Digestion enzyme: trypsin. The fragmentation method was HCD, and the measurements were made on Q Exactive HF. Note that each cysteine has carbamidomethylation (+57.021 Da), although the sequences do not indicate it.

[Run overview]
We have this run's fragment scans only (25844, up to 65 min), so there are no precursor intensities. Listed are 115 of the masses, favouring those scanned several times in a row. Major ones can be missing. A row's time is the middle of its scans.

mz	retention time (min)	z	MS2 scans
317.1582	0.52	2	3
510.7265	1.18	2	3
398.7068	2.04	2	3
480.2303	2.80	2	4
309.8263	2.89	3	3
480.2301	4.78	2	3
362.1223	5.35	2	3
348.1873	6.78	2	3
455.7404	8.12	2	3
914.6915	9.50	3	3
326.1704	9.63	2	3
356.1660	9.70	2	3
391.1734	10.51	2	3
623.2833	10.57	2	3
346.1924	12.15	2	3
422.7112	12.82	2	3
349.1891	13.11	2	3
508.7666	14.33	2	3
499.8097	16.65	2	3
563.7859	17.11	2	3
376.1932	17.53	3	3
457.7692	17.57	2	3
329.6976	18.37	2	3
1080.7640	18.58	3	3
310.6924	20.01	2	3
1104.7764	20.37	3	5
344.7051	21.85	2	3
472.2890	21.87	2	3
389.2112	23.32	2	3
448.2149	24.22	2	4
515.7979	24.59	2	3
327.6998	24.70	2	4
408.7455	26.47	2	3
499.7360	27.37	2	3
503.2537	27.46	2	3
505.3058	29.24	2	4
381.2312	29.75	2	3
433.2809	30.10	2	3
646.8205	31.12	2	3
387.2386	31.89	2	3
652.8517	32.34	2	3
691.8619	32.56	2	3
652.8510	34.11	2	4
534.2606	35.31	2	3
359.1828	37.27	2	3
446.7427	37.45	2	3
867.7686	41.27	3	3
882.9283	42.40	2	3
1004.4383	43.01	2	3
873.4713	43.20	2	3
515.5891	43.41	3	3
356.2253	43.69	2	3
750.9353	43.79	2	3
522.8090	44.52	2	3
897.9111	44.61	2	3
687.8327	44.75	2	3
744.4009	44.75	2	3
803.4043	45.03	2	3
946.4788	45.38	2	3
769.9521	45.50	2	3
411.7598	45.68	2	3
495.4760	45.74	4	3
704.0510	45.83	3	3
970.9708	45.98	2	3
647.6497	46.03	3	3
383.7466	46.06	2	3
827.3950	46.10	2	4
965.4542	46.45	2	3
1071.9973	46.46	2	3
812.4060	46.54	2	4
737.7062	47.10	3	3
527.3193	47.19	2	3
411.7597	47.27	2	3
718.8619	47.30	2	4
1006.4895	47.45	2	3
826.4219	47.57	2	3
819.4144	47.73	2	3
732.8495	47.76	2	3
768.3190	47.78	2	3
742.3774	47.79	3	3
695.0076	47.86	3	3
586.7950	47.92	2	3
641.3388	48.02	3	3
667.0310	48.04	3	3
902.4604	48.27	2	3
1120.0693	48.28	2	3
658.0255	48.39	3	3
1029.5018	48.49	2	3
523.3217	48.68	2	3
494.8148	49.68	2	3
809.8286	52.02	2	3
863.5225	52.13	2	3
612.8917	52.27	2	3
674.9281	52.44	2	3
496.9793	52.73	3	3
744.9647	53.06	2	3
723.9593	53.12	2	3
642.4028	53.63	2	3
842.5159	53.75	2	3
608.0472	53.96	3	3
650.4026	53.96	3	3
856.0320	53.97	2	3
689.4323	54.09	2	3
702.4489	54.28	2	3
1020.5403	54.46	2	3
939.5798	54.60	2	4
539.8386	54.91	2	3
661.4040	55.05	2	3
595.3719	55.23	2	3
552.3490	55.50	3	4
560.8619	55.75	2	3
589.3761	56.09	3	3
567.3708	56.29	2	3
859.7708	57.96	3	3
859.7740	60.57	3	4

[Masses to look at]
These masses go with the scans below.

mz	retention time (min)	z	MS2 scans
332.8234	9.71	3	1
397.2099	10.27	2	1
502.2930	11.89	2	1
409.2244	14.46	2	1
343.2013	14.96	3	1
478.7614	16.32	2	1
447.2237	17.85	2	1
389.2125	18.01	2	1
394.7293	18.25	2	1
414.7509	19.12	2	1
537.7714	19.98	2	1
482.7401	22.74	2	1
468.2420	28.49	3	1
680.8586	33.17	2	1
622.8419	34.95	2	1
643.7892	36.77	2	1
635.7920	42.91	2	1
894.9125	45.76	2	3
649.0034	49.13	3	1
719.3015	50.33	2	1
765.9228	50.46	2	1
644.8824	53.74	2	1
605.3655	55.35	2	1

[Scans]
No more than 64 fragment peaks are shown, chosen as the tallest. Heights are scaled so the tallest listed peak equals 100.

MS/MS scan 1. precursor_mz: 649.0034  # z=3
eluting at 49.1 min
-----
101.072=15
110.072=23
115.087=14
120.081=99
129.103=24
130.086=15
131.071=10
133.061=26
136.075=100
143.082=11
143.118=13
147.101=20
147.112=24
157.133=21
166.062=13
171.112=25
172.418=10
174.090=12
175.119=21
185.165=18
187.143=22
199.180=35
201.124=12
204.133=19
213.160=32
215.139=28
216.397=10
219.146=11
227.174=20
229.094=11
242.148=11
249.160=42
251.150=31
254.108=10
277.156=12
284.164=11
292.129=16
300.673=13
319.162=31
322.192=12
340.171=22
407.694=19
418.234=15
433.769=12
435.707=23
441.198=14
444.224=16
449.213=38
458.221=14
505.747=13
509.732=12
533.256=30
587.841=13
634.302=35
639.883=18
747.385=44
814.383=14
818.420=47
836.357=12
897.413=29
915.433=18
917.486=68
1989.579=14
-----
Sequences that fit:
- IHSTFNNTIVAITDVDGK, probability 0.99
Fragment annotation: 120.081 -> immonium F, 917.486 -> y9, 818.420 -> y8, 747.385 -> y7, 449.213 -> b8-H2O++, 634.302 -> y6, 213.160 -> internal IV, 319.162 -> y3, 251.150 -> b2, 533.256 -> y5, 897.413 -> b8-H2O, 215.139 -> internal TI, 171.112 -> internal VA, 147.112 -> y1, 129.103 -> y1-H2O, 110.072 -> immonium H, 187.143 -> internal TI-CO, 204.133 -> y2, 407.694 -> b7++, 185.165 -> internal IV-CO, 915.433 -> b8, 130.086 -> y1-NH3, 418.234 -> y4, 458.221 -> b8++, 814.383 -> b7, 143.118 -> internal VA-CO, 505.747 -> b9-H2O++, 229.094 -> internal NN

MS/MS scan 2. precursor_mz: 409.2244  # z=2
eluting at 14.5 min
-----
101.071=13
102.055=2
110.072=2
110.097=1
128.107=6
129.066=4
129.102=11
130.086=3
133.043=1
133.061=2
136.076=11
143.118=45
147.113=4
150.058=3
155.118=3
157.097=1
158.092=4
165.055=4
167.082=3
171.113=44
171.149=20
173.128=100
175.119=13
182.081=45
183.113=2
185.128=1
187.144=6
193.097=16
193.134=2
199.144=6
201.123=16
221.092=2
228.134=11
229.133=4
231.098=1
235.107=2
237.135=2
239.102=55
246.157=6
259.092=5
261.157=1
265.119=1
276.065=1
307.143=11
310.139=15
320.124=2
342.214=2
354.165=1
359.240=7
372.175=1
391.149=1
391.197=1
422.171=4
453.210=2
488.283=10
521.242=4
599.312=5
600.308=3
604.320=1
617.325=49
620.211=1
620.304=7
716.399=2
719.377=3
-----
Sequences that fit:
- TVEEIAR, probability 0.99
Fragment annotation: 173.128 -> a2, 617.325 -> y5, 201.123 -> b2, 175.119 -> y1, 488.283 -> y4, 359.240 -> y3, 246.157 -> y2, 599.312 -> y5-H2O, 229.133 -> y2-NH3, 158.092 -> y1-NH3, 183.113 -> b2-H2O, 716.399 -> y6, 342.214 -> y3-NH3, 102.055 -> immonium E, 354.165 -> internal EEI-H2O, 372.175 -> internal EEI

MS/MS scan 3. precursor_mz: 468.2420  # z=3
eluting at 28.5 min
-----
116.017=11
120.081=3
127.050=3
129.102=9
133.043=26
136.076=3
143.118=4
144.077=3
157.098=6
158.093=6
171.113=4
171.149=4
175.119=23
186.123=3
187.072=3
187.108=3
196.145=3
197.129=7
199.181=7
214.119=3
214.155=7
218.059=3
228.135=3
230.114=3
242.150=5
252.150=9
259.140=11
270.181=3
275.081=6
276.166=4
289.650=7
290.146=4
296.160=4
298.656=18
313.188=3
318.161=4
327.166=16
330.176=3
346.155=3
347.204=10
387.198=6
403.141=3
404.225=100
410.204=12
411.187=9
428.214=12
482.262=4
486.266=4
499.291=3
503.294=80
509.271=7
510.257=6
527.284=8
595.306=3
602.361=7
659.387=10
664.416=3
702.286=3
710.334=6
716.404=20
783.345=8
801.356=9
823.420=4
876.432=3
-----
Sequences that fit:
- QLADVCGGVVGATR, probability 0.99
Fragment annotation: 404.225 -> y4, 503.294 -> y5, 133.043 -> immonium C(cam), 175.119 -> y1, 716.404 -> y8, 428.214 -> b4, 410.204 -> b4-H2O, 259.140 -> y2-NH3, 659.387 -> y7, 347.204 -> y3, 801.356 -> b8, 252.150 -> y5++, 129.102 -> internal GV-CO, 411.187 -> b4-NH3, 527.284 -> b5, 783.345 -> b8-H2O, 214.155 -> a2, 602.361 -> y6, 509.271 -> b5-H2O, 275.081 -> internal CGG, 158.093 -> y1-NH3, 387.198 -> y4-NH3, 157.098 -> internal GV, 510.257 -> b5-NH3, 242.150 -> b2, 296.160 -> b3-NH3, 486.266 -> y5-NH3, 276.166 -> y2, 214.119 -> internal GGV, 228.135 -> internal VGA, 218.059 -> internal CG, 313.188 -> b3, 187.072 -> internal AD, 876.432 -> y9, 499.291 -> a5, 230.114 -> internal GAT, 330.176 -> y3-NH3

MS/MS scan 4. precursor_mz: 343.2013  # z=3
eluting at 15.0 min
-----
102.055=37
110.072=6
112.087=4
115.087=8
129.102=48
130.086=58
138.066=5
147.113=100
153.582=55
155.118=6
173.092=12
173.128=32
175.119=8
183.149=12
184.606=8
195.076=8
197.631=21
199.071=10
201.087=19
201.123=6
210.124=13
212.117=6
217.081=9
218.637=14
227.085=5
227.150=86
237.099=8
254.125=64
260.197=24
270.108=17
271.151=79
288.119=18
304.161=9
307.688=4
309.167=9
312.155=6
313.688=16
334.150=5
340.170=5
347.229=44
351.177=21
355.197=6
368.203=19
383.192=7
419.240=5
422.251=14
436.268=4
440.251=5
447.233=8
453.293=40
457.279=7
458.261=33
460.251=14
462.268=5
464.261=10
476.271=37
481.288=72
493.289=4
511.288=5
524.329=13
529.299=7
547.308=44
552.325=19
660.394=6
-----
Sequences that fit:
- NRPLAESIK, probability 0.99
Fragment annotation: 147.113 -> y1, 271.151 -> b2, 481.288 -> b4, 254.125 -> b2-NH3, 130.086 -> y1-NH3, 129.102 -> y1-H2O, 347.229 -> y3, 547.308 -> y5, 453.293 -> a4, 102.055 -> immonium E, 476.271 -> y4, 458.261 -> y4-H2O, 173.128 -> internal SI-CO, 260.197 -> y2, 351.177 -> b3-NH3, 201.087 -> internal AE, 552.325 -> b5, 368.203 -> b3, 288.119 -> internal AES, 270.108 -> internal AES-H2O, 524.329 -> a5, 173.092 -> internal AE-CO, 199.071 -> internal ES-H2O, 464.261 -> b4-NH3, 217.081 -> internal ES, 184.606 -> b3++, 457.279 -> y8++, 529.299 -> y5-H2O, 201.123 -> internal SI, 660.394 -> y6, 112.087 -> immonium R-NH3

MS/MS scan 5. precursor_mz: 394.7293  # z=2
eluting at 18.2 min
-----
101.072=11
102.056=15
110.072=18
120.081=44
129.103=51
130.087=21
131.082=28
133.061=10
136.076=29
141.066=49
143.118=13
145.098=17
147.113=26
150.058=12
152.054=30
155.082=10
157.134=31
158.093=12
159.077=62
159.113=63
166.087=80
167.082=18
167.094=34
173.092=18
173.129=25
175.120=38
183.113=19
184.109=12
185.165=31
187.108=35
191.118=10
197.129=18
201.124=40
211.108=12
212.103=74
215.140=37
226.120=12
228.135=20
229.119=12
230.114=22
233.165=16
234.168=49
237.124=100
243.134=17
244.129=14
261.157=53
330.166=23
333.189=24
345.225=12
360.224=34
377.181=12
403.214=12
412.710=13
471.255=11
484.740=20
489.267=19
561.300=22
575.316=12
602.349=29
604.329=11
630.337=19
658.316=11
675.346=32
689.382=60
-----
Sequences that fit:
- VSLEVNK, probability 0.99
Fragment annotation: 159.113 -> a2, 689.382 -> y6, 261.157 -> y2, 129.103 -> y1-H2O, 187.108 -> b2, 360.224 -> y3, 602.349 -> y5, 147.113 -> y1, 330.166 -> internal SLE, 130.087 -> y1-NH3, 489.267 -> y4, 102.056 -> immonium E, 244.129 -> y2-NH3, 471.255 -> y4-H2O

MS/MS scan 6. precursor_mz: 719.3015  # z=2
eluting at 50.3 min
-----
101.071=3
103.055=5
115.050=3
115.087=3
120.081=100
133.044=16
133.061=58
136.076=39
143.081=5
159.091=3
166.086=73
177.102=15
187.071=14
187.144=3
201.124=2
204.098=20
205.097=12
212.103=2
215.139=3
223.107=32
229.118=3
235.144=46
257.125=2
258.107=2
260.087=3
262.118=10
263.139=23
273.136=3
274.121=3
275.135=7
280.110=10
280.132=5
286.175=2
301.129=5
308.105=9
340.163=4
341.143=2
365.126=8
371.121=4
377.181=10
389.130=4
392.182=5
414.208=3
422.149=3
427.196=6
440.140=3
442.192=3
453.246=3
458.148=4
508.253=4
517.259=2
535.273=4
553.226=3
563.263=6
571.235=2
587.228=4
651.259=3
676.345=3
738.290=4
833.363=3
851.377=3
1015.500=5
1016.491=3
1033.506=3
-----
Sequences that fit:
- YVESGDSLCFGGF, probability 0.99
Fragment annotation: 120.081 -> immonium F, 166.086 -> y1, 235.144 -> a2, 136.076 -> immonium Y, 223.107 -> y2, 263.139 -> b2, 133.044 -> immonium C(cam), 205.097 -> y2-H2O, 280.110 -> internal CF-CO, 262.118 -> y3-H2O, 308.105 -> internal CF, 365.126 -> internal CFG, 427.196 -> y4, 280.132 -> y3, 392.182 -> b3, 738.290 -> b7, 587.228 -> y5, 389.130 -> internal ESGD, 422.149 -> internal CFGG, 851.377 -> b8, 833.363 -> b8-H2O, 274.121 -> internal LC, 260.087 -> internal SGD, 229.118 -> internal VE, 115.050 -> internal GG, 651.259 -> b6, 201.124 -> internal SL

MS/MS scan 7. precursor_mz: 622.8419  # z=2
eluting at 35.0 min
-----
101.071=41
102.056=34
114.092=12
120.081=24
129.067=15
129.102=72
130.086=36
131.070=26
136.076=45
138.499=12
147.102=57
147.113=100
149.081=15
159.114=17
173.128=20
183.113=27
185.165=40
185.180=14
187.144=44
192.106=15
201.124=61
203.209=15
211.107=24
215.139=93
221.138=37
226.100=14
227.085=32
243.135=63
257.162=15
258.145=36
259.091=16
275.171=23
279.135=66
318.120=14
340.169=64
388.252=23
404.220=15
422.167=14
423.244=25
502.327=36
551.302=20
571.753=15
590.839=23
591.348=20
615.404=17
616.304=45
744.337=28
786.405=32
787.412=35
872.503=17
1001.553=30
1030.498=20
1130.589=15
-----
Sequences that fit:
- IEEEQIEIIK via the M+1 peak, probability 0.99
Fragment annotation: 147.113 -> y1, 215.139 -> a2, 129.102 -> y1-H2O, 243.135 -> b2, 101.071 -> immonium Q, 502.327 -> y4, 130.086 -> y1-NH3, 102.056 -> immonium E, 1001.553 -> y8, 872.503 -> y7, 615.404 -> y5, 1130.589 -> y9

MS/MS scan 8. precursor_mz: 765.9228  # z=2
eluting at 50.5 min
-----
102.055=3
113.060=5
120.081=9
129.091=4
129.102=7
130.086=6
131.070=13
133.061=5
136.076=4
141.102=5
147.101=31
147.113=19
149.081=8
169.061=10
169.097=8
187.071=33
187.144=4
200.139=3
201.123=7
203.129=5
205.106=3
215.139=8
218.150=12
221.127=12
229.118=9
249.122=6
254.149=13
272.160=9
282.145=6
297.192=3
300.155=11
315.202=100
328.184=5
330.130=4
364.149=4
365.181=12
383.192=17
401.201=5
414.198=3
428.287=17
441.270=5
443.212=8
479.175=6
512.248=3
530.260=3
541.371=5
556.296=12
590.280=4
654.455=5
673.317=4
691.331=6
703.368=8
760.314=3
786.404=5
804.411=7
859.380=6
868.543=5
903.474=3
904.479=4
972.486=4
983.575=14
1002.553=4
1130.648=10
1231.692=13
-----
Sequences that fit:
- EGITFDDVLLIPAK, probability 0.99
Fragment annotation: 315.202 -> y3, 187.071 -> b2, 147.113 -> y1, 428.287 -> y4, 383.192 -> b4-H2O, 983.575 -> y9, 1231.692 -> y11, 221.127 -> internal TF-CO, 218.150 -> y2, 300.155 -> b3, 1130.648 -> y10, 169.061 -> b2-H2O, 272.160 -> a3, 120.081 -> immonium F, 443.212 -> internal DDVL, 215.139 -> internal IT, 169.097 -> internal PA, 129.102 -> y1-H2O, 201.123 -> y2-NH3, 282.145 -> b3-H2O, 130.086 -> y1-NH3, 479.175 -> internal TFDD, 249.122 -> internal TF, 859.380 -> b8-H2O, 441.270 -> internal DVLL, 654.455 -> y6, 868.543 -> y8, 141.102 -> internal PA-CO, 401.201 -> b4, 328.184 -> internal DVL, 541.371 -> y5, 364.149 -> internal TFD, 330.130 -> internal DDV, 187.144 -> internal IT-CO, 297.192 -> y3-H2O, 760.314 -> b7-H2O, 102.055 -> a1, 530.260 -> b5-H2O, 200.139 -> y2-H2O

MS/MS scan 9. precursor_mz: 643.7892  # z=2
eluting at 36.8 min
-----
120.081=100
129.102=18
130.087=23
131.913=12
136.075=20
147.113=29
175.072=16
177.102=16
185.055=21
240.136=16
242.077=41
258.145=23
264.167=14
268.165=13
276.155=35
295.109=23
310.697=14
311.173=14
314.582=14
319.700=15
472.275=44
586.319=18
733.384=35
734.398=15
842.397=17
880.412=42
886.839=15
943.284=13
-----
Sequences that fit:
- DSGFM(ox)FNPVEK, probability 0.99
Fragment annotation: 120.081 -> immonium F, 472.275 -> y4, 242.077 -> b3-H2O, 276.155 -> y2, 733.384 -> y6, 147.113 -> y1, 295.109 -> internal FM(ox), 130.087 -> y1-NH3, 258.145 -> y2-H2O, 185.055 -> b2-H2O, 129.102 -> y1-H2O, 586.319 -> y5, 175.072 -> a2, 311.173 -> internal NPV

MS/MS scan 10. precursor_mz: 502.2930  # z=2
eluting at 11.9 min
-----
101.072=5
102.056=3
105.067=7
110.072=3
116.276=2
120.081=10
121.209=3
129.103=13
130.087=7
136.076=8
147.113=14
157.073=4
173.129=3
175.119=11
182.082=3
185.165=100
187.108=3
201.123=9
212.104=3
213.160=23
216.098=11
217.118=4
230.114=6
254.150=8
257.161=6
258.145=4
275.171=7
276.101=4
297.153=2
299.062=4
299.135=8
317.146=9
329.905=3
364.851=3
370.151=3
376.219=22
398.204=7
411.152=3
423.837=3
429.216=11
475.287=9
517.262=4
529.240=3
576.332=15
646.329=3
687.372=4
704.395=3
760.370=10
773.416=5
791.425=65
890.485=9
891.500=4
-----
Sequences that fit:
- LVSQTVTQK, probability 0.99
Fragment annotation: 185.165 -> a2, 791.425 -> y7, 213.160 -> b2, 376.219 -> y3, 576.332 -> y5, 147.113 -> y1, 129.103 -> y1-H2O, 216.098 -> internal SQ, 475.287 -> y4, 201.123 -> internal TV, 890.485 -> y8, 317.146 -> internal SQT, 299.135 -> internal SQT-H2O, 130.087 -> y1-NH3, 275.171 -> y2, 257.161 -> y2-H2O, 230.114 -> internal QT, 101.072 -> immonium Q, 773.416 -> y7-H2O, 258.145 -> y2-NH3, 687.372 -> y6-NH3, 212.104 -> internal QT-H2O, 173.129 -> internal TV-CO, 704.395 -> y6, 187.108 -> internal VS

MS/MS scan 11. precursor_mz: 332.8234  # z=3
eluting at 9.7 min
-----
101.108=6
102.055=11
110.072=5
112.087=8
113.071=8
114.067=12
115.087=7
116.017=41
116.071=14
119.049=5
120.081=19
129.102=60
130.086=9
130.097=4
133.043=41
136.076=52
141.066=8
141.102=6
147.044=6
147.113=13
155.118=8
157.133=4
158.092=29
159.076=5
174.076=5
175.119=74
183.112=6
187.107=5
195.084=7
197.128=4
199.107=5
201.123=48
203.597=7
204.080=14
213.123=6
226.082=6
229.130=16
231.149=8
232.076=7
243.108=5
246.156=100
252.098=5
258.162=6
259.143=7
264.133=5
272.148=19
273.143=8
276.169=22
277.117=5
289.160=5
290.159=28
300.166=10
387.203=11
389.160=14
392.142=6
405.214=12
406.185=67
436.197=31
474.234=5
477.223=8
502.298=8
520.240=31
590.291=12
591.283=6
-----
Sequences that fit:
- KFEDACAR, probability 0.99
Fragment annotation: 246.156 -> y2, 175.119 -> y1, 406.185 -> y3, 133.043 -> immonium C(cam), 520.240 -> b4, 158.092 -> y1-NH3, 276.169 -> b2, 120.081 -> immonium F, 229.130 -> y2-NH3, 389.160 -> y3-NH3, 204.080 -> internal AC-CO, 405.214 -> b3, 387.203 -> b3-H2O, 102.055 -> immonium E, 477.223 -> y4, 112.087 -> immonium R-NH3, 203.597 -> y3++, 232.076 -> internal AC, 259.143 -> b2-NH3, 195.084 -> y3-NH3++, 591.283 -> b5, 258.162 -> b2-H2O, 101.108 -> a1, 277.117 -> internal FE

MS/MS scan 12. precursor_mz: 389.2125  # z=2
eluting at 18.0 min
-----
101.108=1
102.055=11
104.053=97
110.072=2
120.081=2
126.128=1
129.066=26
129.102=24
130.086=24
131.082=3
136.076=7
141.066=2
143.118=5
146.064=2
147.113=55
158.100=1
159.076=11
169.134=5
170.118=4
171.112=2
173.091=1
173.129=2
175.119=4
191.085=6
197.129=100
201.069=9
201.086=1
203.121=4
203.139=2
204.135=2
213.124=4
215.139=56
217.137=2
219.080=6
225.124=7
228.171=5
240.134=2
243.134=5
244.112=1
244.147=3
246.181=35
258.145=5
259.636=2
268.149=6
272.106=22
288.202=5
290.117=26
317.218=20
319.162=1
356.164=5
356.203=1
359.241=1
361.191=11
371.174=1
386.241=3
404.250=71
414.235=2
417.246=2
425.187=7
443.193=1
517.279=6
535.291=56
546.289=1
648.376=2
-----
Sequences that fit:
- EIMSAVK, probability 0.99
Fragment annotation: 104.053 -> immonium M, 404.250 -> y4, 535.291 -> y5, 215.139 -> a2, 147.113 -> y1, 246.181 -> y2, 290.117 -> internal MSA, 129.102 -> y1-H2O, 130.086 -> y1-NH3, 272.106 -> internal MSA-H2O, 317.218 -> y3, 102.055 -> a1, 159.076 -> internal SA, 201.069 -> internal MS-H2O, 225.124 -> b2-H2O, 191.085 -> internal MS-CO, 219.080 -> internal MS, 517.279 -> y5-H2O, 268.149 -> y5++, 356.164 -> b3-H2O, 243.134 -> b2, 143.118 -> internal AV-CO, 258.145 -> internal SAV, 228.171 -> y2-H2O, 131.082 -> internal SA-CO, 386.241 -> y4-H2O, 141.066 -> internal SA-H2O, 648.376 -> y6, 171.112 -> internal AV, 259.636 -> y5-NH3++, 240.134 -> internal SAV-H2O, 443.193 -> b4-H2O, 101.108 -> immonium K

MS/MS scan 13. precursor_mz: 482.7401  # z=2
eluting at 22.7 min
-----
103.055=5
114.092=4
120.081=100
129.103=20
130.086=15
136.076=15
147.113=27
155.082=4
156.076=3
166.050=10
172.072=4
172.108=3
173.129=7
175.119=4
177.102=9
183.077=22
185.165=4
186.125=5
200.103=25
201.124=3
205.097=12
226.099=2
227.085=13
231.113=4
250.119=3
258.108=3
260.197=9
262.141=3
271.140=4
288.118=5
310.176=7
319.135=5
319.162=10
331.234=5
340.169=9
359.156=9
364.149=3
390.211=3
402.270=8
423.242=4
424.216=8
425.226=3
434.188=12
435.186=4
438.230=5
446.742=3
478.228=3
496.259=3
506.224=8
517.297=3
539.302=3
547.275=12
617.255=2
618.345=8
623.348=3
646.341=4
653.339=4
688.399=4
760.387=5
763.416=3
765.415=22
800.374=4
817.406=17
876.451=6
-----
Sequences that fit:
- FGNVIDGDK, probability 0.99
Fragment annotation: 120.081 -> immonium F, 147.113 -> y1, 129.103 -> y1-H2O, 817.406 -> y8, 130.086 -> y1-NH3, 434.188 -> y4, 547.275 -> y5, 205.097 -> b2, 319.162 -> y3, 177.102 -> a2, 760.387 -> y7, 800.374 -> y8-NH3, 271.140 -> internal GNV, 646.341 -> y6, 172.072 -> internal GN, 262.141 -> y2

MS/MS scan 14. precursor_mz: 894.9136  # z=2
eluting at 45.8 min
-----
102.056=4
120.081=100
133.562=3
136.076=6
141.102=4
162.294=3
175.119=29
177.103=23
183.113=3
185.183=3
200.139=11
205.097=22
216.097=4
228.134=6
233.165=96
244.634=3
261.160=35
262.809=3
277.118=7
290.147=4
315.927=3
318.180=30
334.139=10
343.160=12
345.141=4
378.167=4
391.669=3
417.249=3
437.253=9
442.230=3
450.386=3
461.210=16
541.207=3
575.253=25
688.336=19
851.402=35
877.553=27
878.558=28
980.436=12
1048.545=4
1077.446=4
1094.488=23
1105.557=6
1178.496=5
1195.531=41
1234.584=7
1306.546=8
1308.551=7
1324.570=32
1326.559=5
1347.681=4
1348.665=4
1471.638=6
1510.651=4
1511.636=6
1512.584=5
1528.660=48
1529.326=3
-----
Sequences that fit:
- FIGFETNEYLNGNDR, probability 0.99
Fragment annotation: 120.081 -> immonium F, 233.165 -> a2, 1528.660 -> y13, 1195.531 -> y10, 261.160 -> b2, 851.402 -> y7, 1324.570 -> y11, 318.180 -> b3, 175.119 -> y1, 575.253 -> y5, 1094.488 -> y9, 177.103 -> internal GF-CO, 205.097 -> internal GF, 688.336 -> y6, 461.210 -> y4, 980.436 -> y8, 200.139 -> internal LN-CO, 334.139 -> internal GFE, 1306.546 -> y11-H2O, 277.118 -> internal FE, 1511.636 -> y13-NH3, 228.134 -> internal LN, 1471.638 -> y12, 136.076 -> immonium Y, 1178.496 -> y10-NH3, 216.097 -> internal TN, 1077.446 -> y9-NH3, 1510.651 -> y13-H2O, 378.167 -> internal FET, 102.056 -> immonium E, 290.147 -> y2, 345.141 -> internal ETN

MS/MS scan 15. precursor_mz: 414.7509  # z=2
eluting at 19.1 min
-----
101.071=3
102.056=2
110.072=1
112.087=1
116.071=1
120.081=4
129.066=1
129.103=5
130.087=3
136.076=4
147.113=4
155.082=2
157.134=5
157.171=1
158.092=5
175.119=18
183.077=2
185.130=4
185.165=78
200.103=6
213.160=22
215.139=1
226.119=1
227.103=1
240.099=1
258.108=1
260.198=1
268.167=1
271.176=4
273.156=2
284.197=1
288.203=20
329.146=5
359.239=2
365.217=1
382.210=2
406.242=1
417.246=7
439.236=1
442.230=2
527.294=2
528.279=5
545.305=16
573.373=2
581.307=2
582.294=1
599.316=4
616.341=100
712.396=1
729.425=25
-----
Sequences that fit:
- VLAQEIR, probability 0.99
Fragment annotation: 616.341 -> y5, 185.165 -> a2, 729.425 -> y6, 213.160 -> b2, 288.203 -> y2, 175.119 -> y1, 545.305 -> y4, 417.246 -> y3, 200.103 -> internal AQ, 329.146 -> internal AQE, 157.134 -> internal LA-CO, 528.279 -> y4-NH3, 158.092 -> y1-NH3, 599.316 -> y5-NH3, 271.176 -> y2-NH3, 185.130 -> internal LA, 101.071 -> immonium Q, 102.056 -> immonium E, 442.230 -> internal LAQE, 273.156 -> y4++, 527.294 -> y4-H2O, 712.396 -> y6-NH3, 284.197 -> b3, 112.087 -> immonium R-NH3, 258.108 -> internal QE, 365.217 -> y6++, 240.099 -> internal QE-H2O

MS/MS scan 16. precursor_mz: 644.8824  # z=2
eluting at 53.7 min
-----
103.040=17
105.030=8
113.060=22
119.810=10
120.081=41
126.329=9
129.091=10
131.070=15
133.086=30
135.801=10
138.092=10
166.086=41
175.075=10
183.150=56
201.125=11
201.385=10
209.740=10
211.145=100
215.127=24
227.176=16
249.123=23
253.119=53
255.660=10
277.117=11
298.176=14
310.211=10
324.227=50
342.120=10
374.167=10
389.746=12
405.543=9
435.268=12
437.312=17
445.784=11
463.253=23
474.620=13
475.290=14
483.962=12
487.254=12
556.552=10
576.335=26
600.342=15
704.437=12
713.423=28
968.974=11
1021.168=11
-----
Sequences that fit:
- FEPLLLLPISF, probability 0.99
Fragment annotation: 253.119 -> y2, 324.227 -> internal PLL, 166.086 -> y1, 120.081 -> immonium F, 713.423 -> b6, 576.335 -> y5, 249.123 -> a2, 463.253 -> y4, 437.312 -> internal PLLL, 600.342 -> b5, 298.176 -> internal PIS, 487.254 -> b4, 277.117 -> b2, 374.167 -> b3

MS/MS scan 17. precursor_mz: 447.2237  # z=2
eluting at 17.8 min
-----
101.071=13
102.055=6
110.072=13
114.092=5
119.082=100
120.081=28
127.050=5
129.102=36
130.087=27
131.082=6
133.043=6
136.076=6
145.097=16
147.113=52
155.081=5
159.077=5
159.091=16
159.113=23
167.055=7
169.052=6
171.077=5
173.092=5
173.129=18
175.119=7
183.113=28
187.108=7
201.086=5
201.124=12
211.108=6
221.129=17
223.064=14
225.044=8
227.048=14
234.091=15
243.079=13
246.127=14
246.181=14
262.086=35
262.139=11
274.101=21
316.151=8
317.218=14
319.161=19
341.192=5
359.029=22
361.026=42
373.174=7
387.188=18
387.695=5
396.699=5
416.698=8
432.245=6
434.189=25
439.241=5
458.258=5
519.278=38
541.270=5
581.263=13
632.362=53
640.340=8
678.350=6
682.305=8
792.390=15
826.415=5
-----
Sequences that fit:
- TCLSDAVK, probability 0.99
Fragment annotation: 632.362 -> y6, 147.113 -> y1, 519.278 -> y5, 129.102 -> y1-H2O, 262.086 -> b2, 130.087 -> y1-NH3, 274.101 -> internal SDA, 387.188 -> internal LSDA, 234.091 -> a2, 792.390 -> y7, 317.218 -> y3, 246.181 -> y2, 316.151 -> internal LSD, 373.174 -> internal SDAV, 133.043 -> immonium C(cam), 432.245 -> y4, 387.695 -> y7-H2O++, 396.699 -> y7++

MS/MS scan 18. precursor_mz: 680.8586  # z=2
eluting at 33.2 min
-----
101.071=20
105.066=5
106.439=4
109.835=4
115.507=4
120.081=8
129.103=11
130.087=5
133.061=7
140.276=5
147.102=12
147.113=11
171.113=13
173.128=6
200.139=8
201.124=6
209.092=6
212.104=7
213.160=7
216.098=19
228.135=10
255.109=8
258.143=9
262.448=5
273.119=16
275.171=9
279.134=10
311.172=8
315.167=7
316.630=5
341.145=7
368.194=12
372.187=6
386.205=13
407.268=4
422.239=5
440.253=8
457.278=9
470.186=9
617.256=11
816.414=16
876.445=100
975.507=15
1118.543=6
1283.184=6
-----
Sequences that fit:
- LGSQVPNEEFIK, probability 0.99
Fragment annotation: 876.445 -> y7, 101.071 -> immonium Q, 273.119 -> internal GSQ, 975.507 -> y8, 171.113 -> b2, 386.205 -> b4, 368.194 -> b4-H2O, 147.113 -> y1, 617.256 -> internal PNEEF, 129.103 -> y1-H2O, 470.186 -> internal PNEE, 258.143 -> b3, 120.081 -> immonium F, 255.109 -> internal GSQ-H2O, 311.172 -> internal VPN, 315.167 -> internal SQV, 341.145 -> internal PNE, 372.187 -> internal GSQV, 130.087 -> y1-NH3, 407.268 -> y3

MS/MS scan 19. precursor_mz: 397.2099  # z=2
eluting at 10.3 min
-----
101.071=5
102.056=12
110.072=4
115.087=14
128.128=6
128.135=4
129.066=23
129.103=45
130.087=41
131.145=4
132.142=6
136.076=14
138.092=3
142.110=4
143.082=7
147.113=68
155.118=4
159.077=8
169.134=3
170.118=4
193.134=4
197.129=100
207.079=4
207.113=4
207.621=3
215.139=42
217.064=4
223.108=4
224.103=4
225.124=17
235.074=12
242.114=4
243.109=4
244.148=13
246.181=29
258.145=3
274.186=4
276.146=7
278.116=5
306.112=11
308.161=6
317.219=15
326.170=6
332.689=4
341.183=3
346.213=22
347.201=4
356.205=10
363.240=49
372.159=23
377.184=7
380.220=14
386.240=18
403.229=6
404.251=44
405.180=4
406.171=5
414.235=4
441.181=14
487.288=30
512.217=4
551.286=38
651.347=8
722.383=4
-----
Relative to scan 12, the neutral mass is about 15.99 Da heavier. Recurring here: scan 12's y1, y2, y3 and y4. Shifted by that mass, divided by the ion's charge: that scan's y5 to 551.286, y5++ to 276.146.
Sequences that fit:
- EIM(ox)SAVK, probability 0.99
Fragment annotation: 147.113 -> y1, 129.103 -> y1-H2O, 404.251 -> y4, 215.139 -> a2, 130.087 -> y1-NH3, 551.286 -> y5, 487.288 -> y5-CH4SO, 246.181 -> y2, 372.159 -> b3-H2O, 386.240 -> y4-H2O, 225.124 -> b2-H2O, 317.219 -> y3, 244.148 -> y5-CH4SO++, 102.056 -> a1, 306.112 -> internal M(ox)SA, 276.146 -> y5++, 326.170 -> b3-CH4SO, 332.689 -> y6++, 405.180 -> internal M(ox)SAV, 258.145 -> internal SAV

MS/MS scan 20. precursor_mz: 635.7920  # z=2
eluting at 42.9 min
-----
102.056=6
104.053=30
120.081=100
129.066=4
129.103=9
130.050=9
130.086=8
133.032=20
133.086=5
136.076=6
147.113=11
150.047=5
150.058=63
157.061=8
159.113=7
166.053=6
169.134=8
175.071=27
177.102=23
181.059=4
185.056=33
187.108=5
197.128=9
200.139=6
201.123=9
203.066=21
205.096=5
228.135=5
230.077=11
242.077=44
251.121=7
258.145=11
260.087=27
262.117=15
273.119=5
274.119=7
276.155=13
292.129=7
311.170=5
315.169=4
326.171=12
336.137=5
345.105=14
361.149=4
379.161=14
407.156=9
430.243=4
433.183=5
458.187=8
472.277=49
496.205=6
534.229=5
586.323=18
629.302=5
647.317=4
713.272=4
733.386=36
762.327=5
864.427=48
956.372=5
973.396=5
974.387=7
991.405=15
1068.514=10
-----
Compared with scan 9, this peptide measures about 15.99 Da lighter. Recurring here: that scan's y1, y2, y4, y5 and y6.
Sequences that fit:
- DSGFMFNPVEK, probability 0.99
Fragment annotation: 120.081 -> immonium F, 472.277 -> y4, 864.427 -> y7, 242.077 -> b3-H2O, 733.386 -> y6, 185.056 -> b2-H2O, 104.053 -> immonium M, 175.071 -> a2, 260.087 -> b3, 177.102 -> internal GF-CO, 203.066 -> b2, 586.323 -> y5, 262.117 -> internal FN, 379.161 -> a4, 276.155 -> y2, 326.171 -> internal PVE, 147.113 -> y1, 258.145 -> y2-H2O, 1068.514 -> y9, 129.103 -> y1-H2O, 407.156 -> b4, 197.128 -> internal PV, 130.086 -> y1-NH3, 169.134 -> internal PV-CO, 292.129 -> internal SGF, 274.119 -> internal SGF-H2O, 102.056 -> immonium E, 205.096 -> internal GF, 311.170 -> internal NPV, 336.137 -> internal GFM

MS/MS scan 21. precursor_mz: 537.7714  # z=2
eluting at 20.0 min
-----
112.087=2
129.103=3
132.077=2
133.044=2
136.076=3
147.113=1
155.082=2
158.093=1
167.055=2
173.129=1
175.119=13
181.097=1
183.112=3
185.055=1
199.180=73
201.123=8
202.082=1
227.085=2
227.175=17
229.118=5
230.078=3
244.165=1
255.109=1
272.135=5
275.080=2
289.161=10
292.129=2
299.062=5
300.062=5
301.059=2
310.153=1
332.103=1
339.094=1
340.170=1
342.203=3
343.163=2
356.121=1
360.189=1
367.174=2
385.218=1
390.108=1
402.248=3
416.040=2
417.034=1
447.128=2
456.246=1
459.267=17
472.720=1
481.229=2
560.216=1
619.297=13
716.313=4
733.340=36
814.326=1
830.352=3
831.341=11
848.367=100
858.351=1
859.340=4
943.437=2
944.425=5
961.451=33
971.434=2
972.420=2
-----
Sequences that fit:
- ILDNCGINR, probability 0.99
Fragment annotation: 848.367 -> y7, 199.180 -> a2, 733.340 -> y6, 961.451 -> y8, 459.267 -> y4, 227.175 -> b2, 619.297 -> y5, 175.119 -> y1, 831.341 -> y7-NH3, 289.161 -> y2, 201.123 -> internal LD-CO, 944.425 -> y8-NH3, 272.135 -> y2-NH3, 229.118 -> internal LD, 716.313 -> y6-NH3, 342.203 -> b3, 402.248 -> y3, 830.352 -> y7-H2O, 230.078 -> internal DN, 275.080 -> internal NC, 343.163 -> internal LDN, 447.128 -> internal DNCG, 133.044 -> immonium C(cam), 367.174 -> y6++, 943.437 -> y8-H2O, 481.229 -> y8++, 112.087 -> immonium R-NH3, 390.108 -> internal DNC, 310.153 -> y5++, 158.093 -> y1-NH3, 385.218 -> y3-NH3, 456.246 -> b4, 332.103 -> internal NCG, 472.720 -> y8-NH3++, 202.082 -> internal DN-CO

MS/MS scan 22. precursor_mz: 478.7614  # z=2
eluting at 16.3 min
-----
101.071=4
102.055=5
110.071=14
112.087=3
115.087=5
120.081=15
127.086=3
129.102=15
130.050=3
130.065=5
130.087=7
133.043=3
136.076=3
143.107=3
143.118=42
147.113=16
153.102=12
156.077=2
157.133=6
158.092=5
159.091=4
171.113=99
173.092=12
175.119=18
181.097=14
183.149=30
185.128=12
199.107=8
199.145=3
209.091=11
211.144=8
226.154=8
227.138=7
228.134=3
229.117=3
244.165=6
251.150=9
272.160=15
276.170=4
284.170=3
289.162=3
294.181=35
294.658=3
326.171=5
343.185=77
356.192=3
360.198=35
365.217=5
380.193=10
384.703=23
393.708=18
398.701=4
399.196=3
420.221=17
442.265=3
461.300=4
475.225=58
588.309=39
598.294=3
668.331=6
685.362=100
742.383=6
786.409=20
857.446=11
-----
Sequences that fit:
- VATPIDANR, probability 0.99
Fragment annotation: 685.362 -> y6, 171.113 -> b2, 343.185 -> y6++, 475.225 -> y4, 143.118 -> a2, 588.309 -> y5, 360.198 -> y3, 183.149 -> internal PI-CO, 384.703 -> y7-H2O++, 786.409 -> y7, 175.119 -> y1, 393.708 -> y7++, 420.221 -> y8-H2O++, 272.160 -> b3, 181.097 -> internal TP-H2O, 153.102 -> b2-H2O, 173.092 -> internal AT, 857.446 -> y8, 211.144 -> internal PI, 199.107 -> internal TP, 244.165 -> a3, 668.331 -> y6-NH3, 158.092 -> y1-NH3, 326.171 -> internal PID, 112.087 -> immonium R-NH3, 289.162 -> y2, 294.658 -> y5++, 229.117 -> internal ID

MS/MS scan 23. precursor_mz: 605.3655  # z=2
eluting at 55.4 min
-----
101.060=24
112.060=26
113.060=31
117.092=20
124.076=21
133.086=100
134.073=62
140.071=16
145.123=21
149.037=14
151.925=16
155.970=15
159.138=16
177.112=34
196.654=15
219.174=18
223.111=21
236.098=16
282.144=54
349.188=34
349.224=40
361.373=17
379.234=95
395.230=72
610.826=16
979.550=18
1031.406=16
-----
Sequences that fit: no peptide assigned

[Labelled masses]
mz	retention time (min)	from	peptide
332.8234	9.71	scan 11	KFEDACAR
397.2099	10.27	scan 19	EIM(ox)SAVK
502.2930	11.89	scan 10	LVSQTVTQK
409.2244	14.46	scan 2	TVEEIAR
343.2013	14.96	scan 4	NRPLAESIK
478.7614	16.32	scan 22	VATPIDANR
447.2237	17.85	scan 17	TCLSDAVK
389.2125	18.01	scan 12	EIMSAVK
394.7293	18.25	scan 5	VSLEVNK
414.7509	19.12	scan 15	VLAQEIR
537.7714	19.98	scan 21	ILDNCGINR
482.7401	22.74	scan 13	FGNVIDGDK
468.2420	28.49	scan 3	QLADVCGGVVGATR
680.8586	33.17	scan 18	LGSQVPNEEFIK
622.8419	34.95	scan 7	IEEEQIEIIK via the M+1 peak
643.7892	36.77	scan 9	DSGFM(ox)FNPVEK
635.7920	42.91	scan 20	DSGFMFNPVEK
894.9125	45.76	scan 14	FIGFETNEYLNGNDR
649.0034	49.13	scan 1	IHSTFNNTIVAITDVDGK
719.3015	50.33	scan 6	YVESGDSLCFGGF
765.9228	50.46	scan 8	EGITFDDVLLIPAK
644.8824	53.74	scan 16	FEPLLLLPISF
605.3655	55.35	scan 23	no label